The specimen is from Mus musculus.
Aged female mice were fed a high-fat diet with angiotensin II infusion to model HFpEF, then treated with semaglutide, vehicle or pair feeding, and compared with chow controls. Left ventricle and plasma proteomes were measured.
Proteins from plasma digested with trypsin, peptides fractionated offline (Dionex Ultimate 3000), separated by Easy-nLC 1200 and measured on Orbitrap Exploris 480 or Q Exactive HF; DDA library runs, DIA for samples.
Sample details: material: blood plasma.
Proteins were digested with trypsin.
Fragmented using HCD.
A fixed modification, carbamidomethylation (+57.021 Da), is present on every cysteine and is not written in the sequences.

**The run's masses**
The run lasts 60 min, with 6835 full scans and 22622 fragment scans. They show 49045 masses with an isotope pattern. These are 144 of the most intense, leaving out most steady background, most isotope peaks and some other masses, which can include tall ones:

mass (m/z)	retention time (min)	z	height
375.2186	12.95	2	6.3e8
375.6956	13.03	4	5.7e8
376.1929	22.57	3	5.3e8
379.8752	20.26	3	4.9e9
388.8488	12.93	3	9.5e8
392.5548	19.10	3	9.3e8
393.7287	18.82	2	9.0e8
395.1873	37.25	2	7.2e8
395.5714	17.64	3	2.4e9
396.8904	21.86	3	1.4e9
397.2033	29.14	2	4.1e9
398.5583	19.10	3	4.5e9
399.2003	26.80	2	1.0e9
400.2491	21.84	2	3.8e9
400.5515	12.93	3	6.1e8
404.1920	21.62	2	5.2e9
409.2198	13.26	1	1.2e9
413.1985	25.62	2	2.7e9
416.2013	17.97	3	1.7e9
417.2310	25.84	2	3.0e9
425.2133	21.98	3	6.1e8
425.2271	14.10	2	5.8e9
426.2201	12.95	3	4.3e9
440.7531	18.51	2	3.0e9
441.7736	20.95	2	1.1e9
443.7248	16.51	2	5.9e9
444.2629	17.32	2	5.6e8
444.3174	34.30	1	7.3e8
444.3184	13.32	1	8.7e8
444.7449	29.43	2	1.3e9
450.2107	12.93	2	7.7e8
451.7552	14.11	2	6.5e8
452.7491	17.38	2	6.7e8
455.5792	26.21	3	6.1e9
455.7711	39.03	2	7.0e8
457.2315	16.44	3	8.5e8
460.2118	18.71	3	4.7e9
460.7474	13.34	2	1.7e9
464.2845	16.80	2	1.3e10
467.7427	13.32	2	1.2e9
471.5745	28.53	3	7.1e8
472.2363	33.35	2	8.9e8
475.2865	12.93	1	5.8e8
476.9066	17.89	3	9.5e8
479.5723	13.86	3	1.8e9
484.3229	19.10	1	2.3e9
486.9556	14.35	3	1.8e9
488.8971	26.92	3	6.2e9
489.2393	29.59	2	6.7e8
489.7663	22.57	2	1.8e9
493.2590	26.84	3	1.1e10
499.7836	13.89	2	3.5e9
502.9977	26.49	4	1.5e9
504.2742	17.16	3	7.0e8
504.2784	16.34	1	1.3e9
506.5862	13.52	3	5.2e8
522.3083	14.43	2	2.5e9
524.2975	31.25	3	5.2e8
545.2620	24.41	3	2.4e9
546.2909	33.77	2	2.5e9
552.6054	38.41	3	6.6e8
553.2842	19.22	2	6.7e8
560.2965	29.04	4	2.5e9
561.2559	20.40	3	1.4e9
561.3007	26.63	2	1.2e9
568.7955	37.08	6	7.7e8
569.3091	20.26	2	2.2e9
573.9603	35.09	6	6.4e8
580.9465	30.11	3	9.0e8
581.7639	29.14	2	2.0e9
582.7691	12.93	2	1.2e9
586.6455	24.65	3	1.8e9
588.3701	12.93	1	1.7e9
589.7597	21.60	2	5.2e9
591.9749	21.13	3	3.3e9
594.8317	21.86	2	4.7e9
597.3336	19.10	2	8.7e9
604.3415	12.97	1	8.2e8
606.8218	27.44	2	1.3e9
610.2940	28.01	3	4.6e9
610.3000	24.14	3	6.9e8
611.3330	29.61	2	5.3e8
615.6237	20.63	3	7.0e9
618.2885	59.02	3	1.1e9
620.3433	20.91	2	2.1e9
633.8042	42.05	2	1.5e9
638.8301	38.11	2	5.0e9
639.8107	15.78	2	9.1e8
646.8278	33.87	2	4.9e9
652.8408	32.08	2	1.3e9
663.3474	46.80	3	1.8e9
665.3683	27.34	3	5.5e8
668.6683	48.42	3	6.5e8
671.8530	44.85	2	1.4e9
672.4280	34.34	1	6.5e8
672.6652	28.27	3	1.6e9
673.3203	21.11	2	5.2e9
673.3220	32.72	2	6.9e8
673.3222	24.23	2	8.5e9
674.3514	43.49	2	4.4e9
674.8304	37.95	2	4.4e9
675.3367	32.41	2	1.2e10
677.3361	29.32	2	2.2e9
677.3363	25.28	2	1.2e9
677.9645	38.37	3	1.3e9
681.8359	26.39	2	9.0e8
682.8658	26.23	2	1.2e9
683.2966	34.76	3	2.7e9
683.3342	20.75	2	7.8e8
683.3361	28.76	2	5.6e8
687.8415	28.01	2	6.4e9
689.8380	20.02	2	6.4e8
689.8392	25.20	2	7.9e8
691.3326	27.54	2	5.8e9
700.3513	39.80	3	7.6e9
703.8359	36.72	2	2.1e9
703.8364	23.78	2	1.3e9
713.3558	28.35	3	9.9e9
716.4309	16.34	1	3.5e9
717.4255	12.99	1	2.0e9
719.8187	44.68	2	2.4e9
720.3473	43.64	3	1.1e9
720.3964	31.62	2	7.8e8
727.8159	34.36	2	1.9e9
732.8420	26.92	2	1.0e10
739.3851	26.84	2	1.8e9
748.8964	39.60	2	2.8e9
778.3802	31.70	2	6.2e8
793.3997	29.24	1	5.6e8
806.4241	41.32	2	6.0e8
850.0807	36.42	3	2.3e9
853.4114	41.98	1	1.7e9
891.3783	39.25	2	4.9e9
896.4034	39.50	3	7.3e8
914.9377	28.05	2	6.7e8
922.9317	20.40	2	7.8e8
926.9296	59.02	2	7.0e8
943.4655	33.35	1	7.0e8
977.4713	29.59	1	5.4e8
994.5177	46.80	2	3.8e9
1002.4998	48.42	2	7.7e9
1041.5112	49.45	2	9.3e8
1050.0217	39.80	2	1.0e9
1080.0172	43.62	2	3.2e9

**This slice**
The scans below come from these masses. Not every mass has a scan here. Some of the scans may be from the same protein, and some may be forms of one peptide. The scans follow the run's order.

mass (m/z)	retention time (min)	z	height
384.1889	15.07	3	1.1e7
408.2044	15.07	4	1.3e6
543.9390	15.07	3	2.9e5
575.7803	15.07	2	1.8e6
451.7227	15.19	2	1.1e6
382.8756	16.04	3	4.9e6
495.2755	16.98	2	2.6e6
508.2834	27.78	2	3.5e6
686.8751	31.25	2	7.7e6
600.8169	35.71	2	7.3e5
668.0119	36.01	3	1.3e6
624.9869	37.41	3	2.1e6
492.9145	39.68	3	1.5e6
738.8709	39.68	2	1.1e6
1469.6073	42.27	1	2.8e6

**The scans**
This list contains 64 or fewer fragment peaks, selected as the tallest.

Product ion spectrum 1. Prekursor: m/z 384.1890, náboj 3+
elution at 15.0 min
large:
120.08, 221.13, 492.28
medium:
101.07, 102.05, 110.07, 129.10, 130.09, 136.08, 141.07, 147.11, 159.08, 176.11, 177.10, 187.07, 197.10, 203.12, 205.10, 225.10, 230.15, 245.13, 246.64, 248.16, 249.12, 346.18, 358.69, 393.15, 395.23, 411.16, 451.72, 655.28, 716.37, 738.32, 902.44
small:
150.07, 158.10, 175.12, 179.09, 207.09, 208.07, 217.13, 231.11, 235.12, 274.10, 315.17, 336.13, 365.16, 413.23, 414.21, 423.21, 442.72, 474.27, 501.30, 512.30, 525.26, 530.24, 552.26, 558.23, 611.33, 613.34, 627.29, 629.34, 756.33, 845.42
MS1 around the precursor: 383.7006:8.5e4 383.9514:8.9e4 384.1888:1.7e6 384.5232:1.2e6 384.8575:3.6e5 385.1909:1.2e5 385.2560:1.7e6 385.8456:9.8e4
Fragment ions:
  147.11 y1 +K
  248.16 y2 +T
  395.23 y3 +F
  492.28 y4 +P
  246.64 y4++
  629.34 y5 +H
  315.17 y5++
  716.37 y6 +S
  358.69 y6++
  845.42 y7 +E
  423.21 y7++
  902.44 y8 +G
  451.72 y8++
  525.26 y9++ +F
  249.12 b2 +TF
  756.33 b7
  129.10 y1-H2O
  130.09 y1-NH3
  230.15 y2-H2O
  474.27 y4-H2O
  611.33 y5-H2O
  414.21 y7-H2O++
  442.72 y8-H2O++
  231.11 b2-H2O
  738.32 b7-H2O
  221.13 a2
  159.08 internal GE-CO
  177.10 internal FG-CO
  187.07 internal GE
  197.10 internal SH-CO
  205.10 internal FG
  207.09 internal SH-H2O
  217.13 internal PF-CO
  225.10 internal SH
  235.12 internal HP
  245.13 internal PF
  274.10 internal GES
  346.18 internal PFT
  411.16 internal GESH
  102.05 imm(E)
  110.07 imm(H)
  120.08 imm(F)
Putative IDs: {"TFGESHPFTK": "very high, 99%"}

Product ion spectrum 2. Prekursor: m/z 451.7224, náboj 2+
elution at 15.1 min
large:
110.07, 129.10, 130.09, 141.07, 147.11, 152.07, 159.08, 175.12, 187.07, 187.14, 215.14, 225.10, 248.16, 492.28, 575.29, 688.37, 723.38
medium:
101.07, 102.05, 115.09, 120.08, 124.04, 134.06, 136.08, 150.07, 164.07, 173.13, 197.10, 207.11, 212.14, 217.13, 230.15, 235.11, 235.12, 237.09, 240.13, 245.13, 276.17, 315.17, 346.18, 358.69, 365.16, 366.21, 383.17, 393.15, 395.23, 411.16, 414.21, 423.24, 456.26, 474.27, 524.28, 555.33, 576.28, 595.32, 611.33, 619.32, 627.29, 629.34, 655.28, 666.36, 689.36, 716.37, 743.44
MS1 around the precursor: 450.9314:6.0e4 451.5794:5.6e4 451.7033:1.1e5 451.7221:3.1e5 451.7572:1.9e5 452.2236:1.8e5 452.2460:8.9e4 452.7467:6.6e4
Relative to scan 1, the neutral mass is about 248.11 Da lighter. Recurring here: scan 1's y1, y2, y3, y4, y5, y5++, y6 and y6++.
Fragment ions:
  147.11 y1 +K
  248.16 y2 +T
  395.23 y3 +F
  492.28 y4 +P
  629.34 y5 +H
  315.17 y5++
  716.37 y6 +S
  358.69 y6++
  187.07 b2 +GE
  411.16 b4 +SH
  655.28 b6 +PF
  129.10 y1-H2O
  130.09 y1-NH3
  230.15 y2-H2O
  474.27 y4-H2O
  611.33 y5-H2O
  414.21 y7-H2O++
  393.15 b4-H2O
  159.08 a2
  383.17 a4
  627.29 a6
  346.18 internal PFT
  102.05 imm(E)
  110.07 imm(H)
  120.08 imm(F)
Putative IDs: {"GESHPFTK": "very high, 99%"}

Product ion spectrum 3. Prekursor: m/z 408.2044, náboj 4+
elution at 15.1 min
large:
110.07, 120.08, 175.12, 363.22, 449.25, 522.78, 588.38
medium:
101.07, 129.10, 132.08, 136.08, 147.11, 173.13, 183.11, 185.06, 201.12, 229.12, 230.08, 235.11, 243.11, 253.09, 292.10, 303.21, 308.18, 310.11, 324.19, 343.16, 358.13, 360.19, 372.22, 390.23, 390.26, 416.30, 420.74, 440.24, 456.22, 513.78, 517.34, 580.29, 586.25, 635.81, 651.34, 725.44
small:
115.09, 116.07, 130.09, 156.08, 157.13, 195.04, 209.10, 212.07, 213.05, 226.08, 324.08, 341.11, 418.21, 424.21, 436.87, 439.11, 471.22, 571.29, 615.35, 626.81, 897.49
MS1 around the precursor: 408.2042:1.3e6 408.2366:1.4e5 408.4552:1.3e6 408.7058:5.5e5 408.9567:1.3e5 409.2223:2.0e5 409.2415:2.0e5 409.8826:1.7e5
Fragment ions:
  175.12 y1 +R
  303.21 y2 +K
  416.30 y3 +L
  517.34 y4 +T
  588.38 y5 +A
  725.44 y6 +H
  363.22 y6++
  420.74 y7++ +D
  897.49 y8 +G
  449.25 y8++
  522.78 y9++ +F
  580.29 y10++ +D
  229.12 b2 +LD
  343.16 b3 +N
  471.22 b4 +Q
  586.25 b5 +D
  440.24 y8-H2O++
  513.78 y9-H2O++
  571.29 y10-H2O++
  635.81 y11-NH3++
  201.12 a2
  209.10 internal HA
  230.08 internal DN
  243.11 internal NQ
  253.09 internal DH
  310.11 internal GDH
  358.13 internal DNQ
  101.07 imm(Q)
  110.07 imm(H)
  120.08 imm(F)
Putative IDs: {"LDNQDFGDHATLKR": "very high, 99%"}

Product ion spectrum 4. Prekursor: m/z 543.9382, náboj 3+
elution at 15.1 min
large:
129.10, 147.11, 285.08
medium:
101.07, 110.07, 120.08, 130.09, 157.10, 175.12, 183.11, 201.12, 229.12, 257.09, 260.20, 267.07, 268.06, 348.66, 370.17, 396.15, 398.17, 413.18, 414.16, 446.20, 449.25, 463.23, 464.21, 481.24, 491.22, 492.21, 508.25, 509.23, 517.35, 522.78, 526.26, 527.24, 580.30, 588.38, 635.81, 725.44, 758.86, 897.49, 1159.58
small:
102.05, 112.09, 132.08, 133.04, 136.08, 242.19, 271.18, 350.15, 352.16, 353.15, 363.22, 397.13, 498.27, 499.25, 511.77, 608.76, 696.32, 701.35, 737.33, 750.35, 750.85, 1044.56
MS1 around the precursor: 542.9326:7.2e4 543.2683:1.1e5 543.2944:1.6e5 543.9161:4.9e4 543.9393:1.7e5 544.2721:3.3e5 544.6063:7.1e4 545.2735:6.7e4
The same neutral mass as scan 3, at another charge and at about the same time. The peaks in common include that scan's y4, y5, y6, y6++, y8, y8++, y9++ and y10++.
Fragment ions:
  175.12 y1 +R
  517.35 y4 +TLK
  588.38 y5 +A
  725.44 y6 +H
  363.22 y6++
  897.49 y8 +GD
  449.25 y8++
  1044.56 y9 +F
  522.78 y9++
  1159.58 y10 +D
  580.30 y10++
  701.35 y12++ +NQ
  758.86 y13++ +D
  229.12 b2 +LD
  635.81 y11-NH3++
  750.35 y13-NH3++
  201.12 a2
  101.07 imm(Q)
  110.07 imm(H)
  112.09 imm(R-NH3)
  120.08 imm(F)
  750.85 y13-NH3++ iso1
Putative IDs: {"LDNQDFGDHATLKR": "very high, 99%"}

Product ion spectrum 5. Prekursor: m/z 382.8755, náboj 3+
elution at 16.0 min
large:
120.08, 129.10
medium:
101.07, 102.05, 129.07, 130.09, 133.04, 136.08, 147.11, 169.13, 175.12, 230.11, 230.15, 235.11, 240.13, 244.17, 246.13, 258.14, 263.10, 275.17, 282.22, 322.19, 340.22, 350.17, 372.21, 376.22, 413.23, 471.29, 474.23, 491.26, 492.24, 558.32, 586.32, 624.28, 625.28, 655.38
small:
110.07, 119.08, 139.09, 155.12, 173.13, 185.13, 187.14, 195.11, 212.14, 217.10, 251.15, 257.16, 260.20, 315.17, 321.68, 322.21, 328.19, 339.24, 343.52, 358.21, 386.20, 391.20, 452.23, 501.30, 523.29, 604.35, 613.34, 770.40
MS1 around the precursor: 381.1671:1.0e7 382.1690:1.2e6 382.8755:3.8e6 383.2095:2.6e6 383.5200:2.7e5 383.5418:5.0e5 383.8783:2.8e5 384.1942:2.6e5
Fragment ions:
  147.11 y1 +K
  275.17 y2 +Q
  376.22 y3 +T
  558.32 y5 +S(-18.01)L
  655.38 y6 +P
  328.19 y6++
  770.40 y7 +D
  523.29 y9++ +KF
  230.15 b2 +TK
  492.24 b4 +FD
  386.20 b7++ +PS(-18.01)L
  129.10 y1-H2O
  130.09 y1-NH3
  257.16 y2-H2O
  258.14 y2-NH3
  358.21 y3-H2O
  471.29 y4-H2O
  212.14 b2-H2O
  474.23 b4-H2O
  391.20 internal KFD
  101.07 imm(Q)
  120.08 imm(F)
Putative IDs: {"TKFDPS(-18.01)LTQK": "low, 60%", "TKFDPSLT(-18.01)QK": "very low, 20%", "something else": "very low, 20%"}

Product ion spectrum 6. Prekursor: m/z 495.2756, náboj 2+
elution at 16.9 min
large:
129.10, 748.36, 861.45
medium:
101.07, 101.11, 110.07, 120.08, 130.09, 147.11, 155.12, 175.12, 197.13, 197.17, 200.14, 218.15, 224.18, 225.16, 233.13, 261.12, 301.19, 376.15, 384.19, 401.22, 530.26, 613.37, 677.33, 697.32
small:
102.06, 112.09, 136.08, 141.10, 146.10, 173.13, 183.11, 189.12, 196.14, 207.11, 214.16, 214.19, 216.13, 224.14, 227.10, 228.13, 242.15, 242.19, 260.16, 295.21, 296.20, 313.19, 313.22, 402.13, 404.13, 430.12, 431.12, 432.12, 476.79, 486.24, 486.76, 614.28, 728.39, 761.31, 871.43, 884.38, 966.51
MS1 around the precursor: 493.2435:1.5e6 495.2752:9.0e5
Fragment ions:
  175.12 y1 +R
  401.22 y3 +PE
  530.26 y4 +E
  677.33 y5 +F
  748.36 y6 +A
  861.45 y7 +L
  242.19 b2 +KL
  313.22 b3 +A
  384.19 y3-NH3
  224.18 b2-H2O
  225.16 b2-NH3
  295.21 b3-H2O
  296.20 b3-NH3
  101.11 a1
  214.19 a2
  486.76 precursor-NH3++
  227.10 internal EP
  102.06 imm(E)
  112.09 imm(R-NH3)
  120.08 imm(F)
Putative IDs: {"KLAFEPER": "very high, 99%"}

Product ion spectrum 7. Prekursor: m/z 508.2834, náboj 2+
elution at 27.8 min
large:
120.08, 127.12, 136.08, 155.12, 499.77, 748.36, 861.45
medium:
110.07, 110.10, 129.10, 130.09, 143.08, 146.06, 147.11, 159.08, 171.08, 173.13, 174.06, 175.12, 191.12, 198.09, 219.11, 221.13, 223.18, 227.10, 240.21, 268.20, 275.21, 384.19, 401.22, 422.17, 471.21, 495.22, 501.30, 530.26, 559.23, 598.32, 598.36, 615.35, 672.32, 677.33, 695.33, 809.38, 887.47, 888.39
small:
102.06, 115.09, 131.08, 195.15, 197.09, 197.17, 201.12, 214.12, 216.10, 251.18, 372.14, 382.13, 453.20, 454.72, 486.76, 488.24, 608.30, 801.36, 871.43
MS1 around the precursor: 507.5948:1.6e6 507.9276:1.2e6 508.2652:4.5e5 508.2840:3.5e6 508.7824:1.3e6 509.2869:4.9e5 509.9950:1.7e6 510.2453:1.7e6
Against scan 6, this peptide measures about 26.02 Da heavier. The peaks in common include scan 6's y1, y3, y4, y5, y6 and y7. Moved by the same mass: scan 6's b2 to 268.20.
Fragment ions:
  175.12 y1 +R
  401.22 y3 +PE
  530.26 y4 +E
  677.33 y5 +F
  748.36 y6 +A
  861.45 y7 +L
  155.12 b1 +(+26.02)-K
  268.20 b2 +L
  615.35 b5 +AFE
  384.19 y3-NH3
  251.18 b2-NH3
  598.32 b5-NH3
  127.12 a1
  240.21 a2
  499.77 precursor-NH3++
  191.12 internal AF-CO
  219.11 internal AF
  227.10 internal EP
  102.06 imm(E)
  120.08 imm(F)
Putative IDs: {"(+26.02)-KLAFEPER": "high, 90%"}

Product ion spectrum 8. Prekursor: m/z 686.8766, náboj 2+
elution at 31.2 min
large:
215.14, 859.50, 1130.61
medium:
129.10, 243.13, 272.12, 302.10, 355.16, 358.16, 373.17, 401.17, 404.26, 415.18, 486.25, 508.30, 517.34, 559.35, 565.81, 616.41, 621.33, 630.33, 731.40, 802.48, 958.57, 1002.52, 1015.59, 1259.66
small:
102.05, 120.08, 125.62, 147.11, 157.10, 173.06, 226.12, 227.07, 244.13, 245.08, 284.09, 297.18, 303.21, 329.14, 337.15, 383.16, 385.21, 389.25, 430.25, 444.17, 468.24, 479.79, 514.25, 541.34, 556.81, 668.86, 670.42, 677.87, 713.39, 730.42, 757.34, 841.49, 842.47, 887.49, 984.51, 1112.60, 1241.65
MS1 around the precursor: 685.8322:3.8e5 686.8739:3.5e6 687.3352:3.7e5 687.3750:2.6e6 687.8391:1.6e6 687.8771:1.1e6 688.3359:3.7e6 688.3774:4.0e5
Fragment ions: none
Putative IDs: unidentified

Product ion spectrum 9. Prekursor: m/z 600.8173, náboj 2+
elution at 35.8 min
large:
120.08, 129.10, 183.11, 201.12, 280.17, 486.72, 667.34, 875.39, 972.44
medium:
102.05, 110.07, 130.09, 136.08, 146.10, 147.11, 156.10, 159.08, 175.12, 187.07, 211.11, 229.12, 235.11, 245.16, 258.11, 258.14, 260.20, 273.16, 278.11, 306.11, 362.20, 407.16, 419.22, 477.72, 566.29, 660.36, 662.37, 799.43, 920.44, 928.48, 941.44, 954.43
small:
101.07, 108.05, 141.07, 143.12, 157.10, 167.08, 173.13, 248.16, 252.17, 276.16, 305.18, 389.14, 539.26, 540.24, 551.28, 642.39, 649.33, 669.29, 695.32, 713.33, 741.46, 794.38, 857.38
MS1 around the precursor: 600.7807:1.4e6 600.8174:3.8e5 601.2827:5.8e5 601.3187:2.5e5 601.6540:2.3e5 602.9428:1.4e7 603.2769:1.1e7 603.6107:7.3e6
Fragment ions:
  147.11 y1 +K
  260.20 y2 +L
  662.37 y6
  799.43 y7 +H
  928.48 y8 +E
  273.16 b2 +(+26.02)-VF
  539.26 b4 +EH
  713.33 b6 +SS
  941.44 b8 +VE
  129.10 y1-H2O
  130.09 y1-NH3
  695.32 b6-H2O
  794.38 b7-H2O
  245.16 a2
  102.05 imm(E)
  110.07 imm(H)
  120.08 imm(F)
Putative IDs: {"(+26.02)-VFEHSSVELK": "low, 50%", "something else": "low, 50%"}

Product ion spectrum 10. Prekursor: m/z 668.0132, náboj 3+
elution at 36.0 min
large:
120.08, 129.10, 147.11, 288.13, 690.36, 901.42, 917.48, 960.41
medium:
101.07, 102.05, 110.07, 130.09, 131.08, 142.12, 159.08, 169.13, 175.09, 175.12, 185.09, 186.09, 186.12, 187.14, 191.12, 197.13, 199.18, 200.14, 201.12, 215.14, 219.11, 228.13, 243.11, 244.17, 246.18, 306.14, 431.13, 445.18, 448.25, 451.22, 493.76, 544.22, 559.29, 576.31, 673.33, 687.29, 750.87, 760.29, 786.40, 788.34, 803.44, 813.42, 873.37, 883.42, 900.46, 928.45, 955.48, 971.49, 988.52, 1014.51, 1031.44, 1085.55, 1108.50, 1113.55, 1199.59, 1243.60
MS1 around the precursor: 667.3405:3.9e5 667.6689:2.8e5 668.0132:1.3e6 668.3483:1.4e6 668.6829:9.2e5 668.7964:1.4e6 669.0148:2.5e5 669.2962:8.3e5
Fragment ions:
  147.11 y1 +K
  246.18 y2 +V
  448.25 y3 +W(+15.99)
  576.31 y4 +Q
  690.36 y5 +N
  803.44 y6 +I
  917.48 y7 +N
  988.52 y8 +A
  215.14 b2 +LT
  786.40 b7
  901.42 b8 +D
  451.22 b8++
  1014.51 b9 +L
  1085.55 b10 +A
  1199.59 b11 +N
  129.10 y1-H2O
  130.09 y1-NH3
  559.29 y4-NH3
  673.33 y5-NH3
  900.46 y7-NH3
  971.49 y8-NH3
  197.13 b2-H2O
  883.42 b8-H2O
  187.14 a2
  244.17 a3
  131.08 internal TG-CO
  159.08 internal TG
  186.09 internal AN
  186.12 internal GK
  200.14 internal NI-CO
  228.13 internal NI
  243.11 internal NQ
  445.18 internal NQW(+15.99)
  101.07 imm(Q)
  102.05 imm(E)
Putative IDs: {"LTGKQEEDLANINQW(+15.99)VK": "high, 90%"}

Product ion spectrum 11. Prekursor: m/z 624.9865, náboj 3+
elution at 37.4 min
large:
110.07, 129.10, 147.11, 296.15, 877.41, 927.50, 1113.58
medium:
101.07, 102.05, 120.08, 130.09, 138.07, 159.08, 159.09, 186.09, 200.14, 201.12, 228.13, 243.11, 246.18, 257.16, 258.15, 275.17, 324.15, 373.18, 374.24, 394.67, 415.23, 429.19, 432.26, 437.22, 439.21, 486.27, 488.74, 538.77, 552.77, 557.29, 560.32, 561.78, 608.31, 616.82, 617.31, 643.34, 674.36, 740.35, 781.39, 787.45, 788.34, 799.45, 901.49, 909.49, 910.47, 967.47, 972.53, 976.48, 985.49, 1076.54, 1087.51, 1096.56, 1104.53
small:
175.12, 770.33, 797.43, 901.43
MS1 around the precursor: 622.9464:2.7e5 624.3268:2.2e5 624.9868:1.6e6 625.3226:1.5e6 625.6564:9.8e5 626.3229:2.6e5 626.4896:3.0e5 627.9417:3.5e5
Compared with scan 10, this peptide measures about 129.08 Da lighter. The peaks in common include that scan's y1 and y2. Moved by the same mass: that scan's y6 to 674.36 (y5 here).
Fragment ions:
  147.11 y1 +K
  246.18 y2 +V
  432.26 y3 +W
  560.32 y4 +Q
  674.36 y5 +N
  787.45 y6 +I
  901.49 y7 +N
  972.53 y8 +A
  159.08 b2 +TG
  415.23 b4 +KQ
  788.34 b7 +EED
  394.67 b7++
  901.43 b8 +L
  129.10 y1-H2O
  130.09 y1-NH3
  770.33 b7-H2O
  429.19 internal NQW
  101.07 imm(Q)
  102.05 imm(E)
  159.09 imm(W)
Putative IDs: {"TGKQEEDLANINQWVK": "very high, 99%"}

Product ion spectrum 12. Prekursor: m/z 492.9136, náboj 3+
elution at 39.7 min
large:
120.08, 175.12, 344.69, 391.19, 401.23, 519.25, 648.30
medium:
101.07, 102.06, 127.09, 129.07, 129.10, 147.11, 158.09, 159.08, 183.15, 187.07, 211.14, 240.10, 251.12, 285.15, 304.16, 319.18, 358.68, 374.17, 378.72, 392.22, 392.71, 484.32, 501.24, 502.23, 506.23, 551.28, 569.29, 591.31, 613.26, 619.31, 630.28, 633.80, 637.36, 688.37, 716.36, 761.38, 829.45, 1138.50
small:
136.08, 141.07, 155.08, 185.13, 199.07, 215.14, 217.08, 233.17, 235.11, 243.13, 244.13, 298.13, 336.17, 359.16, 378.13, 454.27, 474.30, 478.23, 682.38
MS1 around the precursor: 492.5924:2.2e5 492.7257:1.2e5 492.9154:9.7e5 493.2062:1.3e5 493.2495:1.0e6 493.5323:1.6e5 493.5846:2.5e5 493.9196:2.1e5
Fragment ions:
  175.12 y1 +R
  304.16 y2 +E
  391.19 y3 +S
  519.25 y4 +Q
  648.30 y5 +E
  761.38 y6 +L
  1138.50 y9 +DDF
  633.80 y10++ +K
  211.14 b2 +PI
  454.27 b4 +KD
  569.29 b5 +D
  285.15 b5++
  716.36 b6 +F
  358.68 b6++
  829.45 b7 +L
  158.09 y1-NH3
  374.17 y3-NH3
  501.24 y4-H2O
  502.23 y4-NH3
  251.12 y4-H2O++
  630.28 y5-H2O
  551.28 b5-H2O
  183.15 a2
  688.37 a6
  199.07 internal SE-H2O
  215.14 internal LE-CO
  217.08 internal SE
  243.13 internal LE
  244.13 internal KD
  359.16 internal KDD
  378.13 internal DDF
  506.23 internal KDDF
  101.07 imm(Q)
  102.06 imm(E)
  120.08 imm(F)
Putative IDs: {"PIKDDFLEQSER": "very high, 99%"}

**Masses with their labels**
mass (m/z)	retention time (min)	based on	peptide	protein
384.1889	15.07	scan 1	TFGESHPFTK	Lta4h
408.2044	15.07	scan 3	LDNQDFGDHATLKR	Serpinf2
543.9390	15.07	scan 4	LDNQDFGDHATLKR	Serpinf2
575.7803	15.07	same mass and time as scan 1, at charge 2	TFGESHPFTK	Lta4h
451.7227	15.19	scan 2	GESHPFTK	Lta4h
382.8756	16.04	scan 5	TKFDPS(-18.01)LTQK (uncertain)	Serpinf2, if the peptide is right
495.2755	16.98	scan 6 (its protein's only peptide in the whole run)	KLAFEPER	Azgp1 (rests on one peptide)
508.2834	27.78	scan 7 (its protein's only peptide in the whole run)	(+26.02)-KLAFEPER	Azgp1 (rests on one peptide)
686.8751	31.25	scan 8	unknown	-
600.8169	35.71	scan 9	(+26.02)-VFEHSSVELK (uncertain)	Esd, if the peptide is right
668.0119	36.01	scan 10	LTGKQEEDLANINQW(+15.99)VK	Serpinf2
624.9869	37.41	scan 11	TGKQEEDLANINQWVK	Serpinf2
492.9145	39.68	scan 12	PIKDDFLEQSER	Serpinf2
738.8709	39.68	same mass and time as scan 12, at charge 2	PIKDDFLEQSER	Serpinf2
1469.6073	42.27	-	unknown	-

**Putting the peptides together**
- Scans 1 and 2: 2 peptides of Leukotriene A-4 hydrolase (Lta4h, P24527). These scans cover residues 356-365 of its 611 residues.
- Scans 3, 4, 10, 11 and 12: 4 peptides of Alpha-2-antiplasmin (Serpinf2, Q61247). These scans cover residues 52-65, 173-184 and 193-209 of its 491 residues. Scan 5 may belong here too.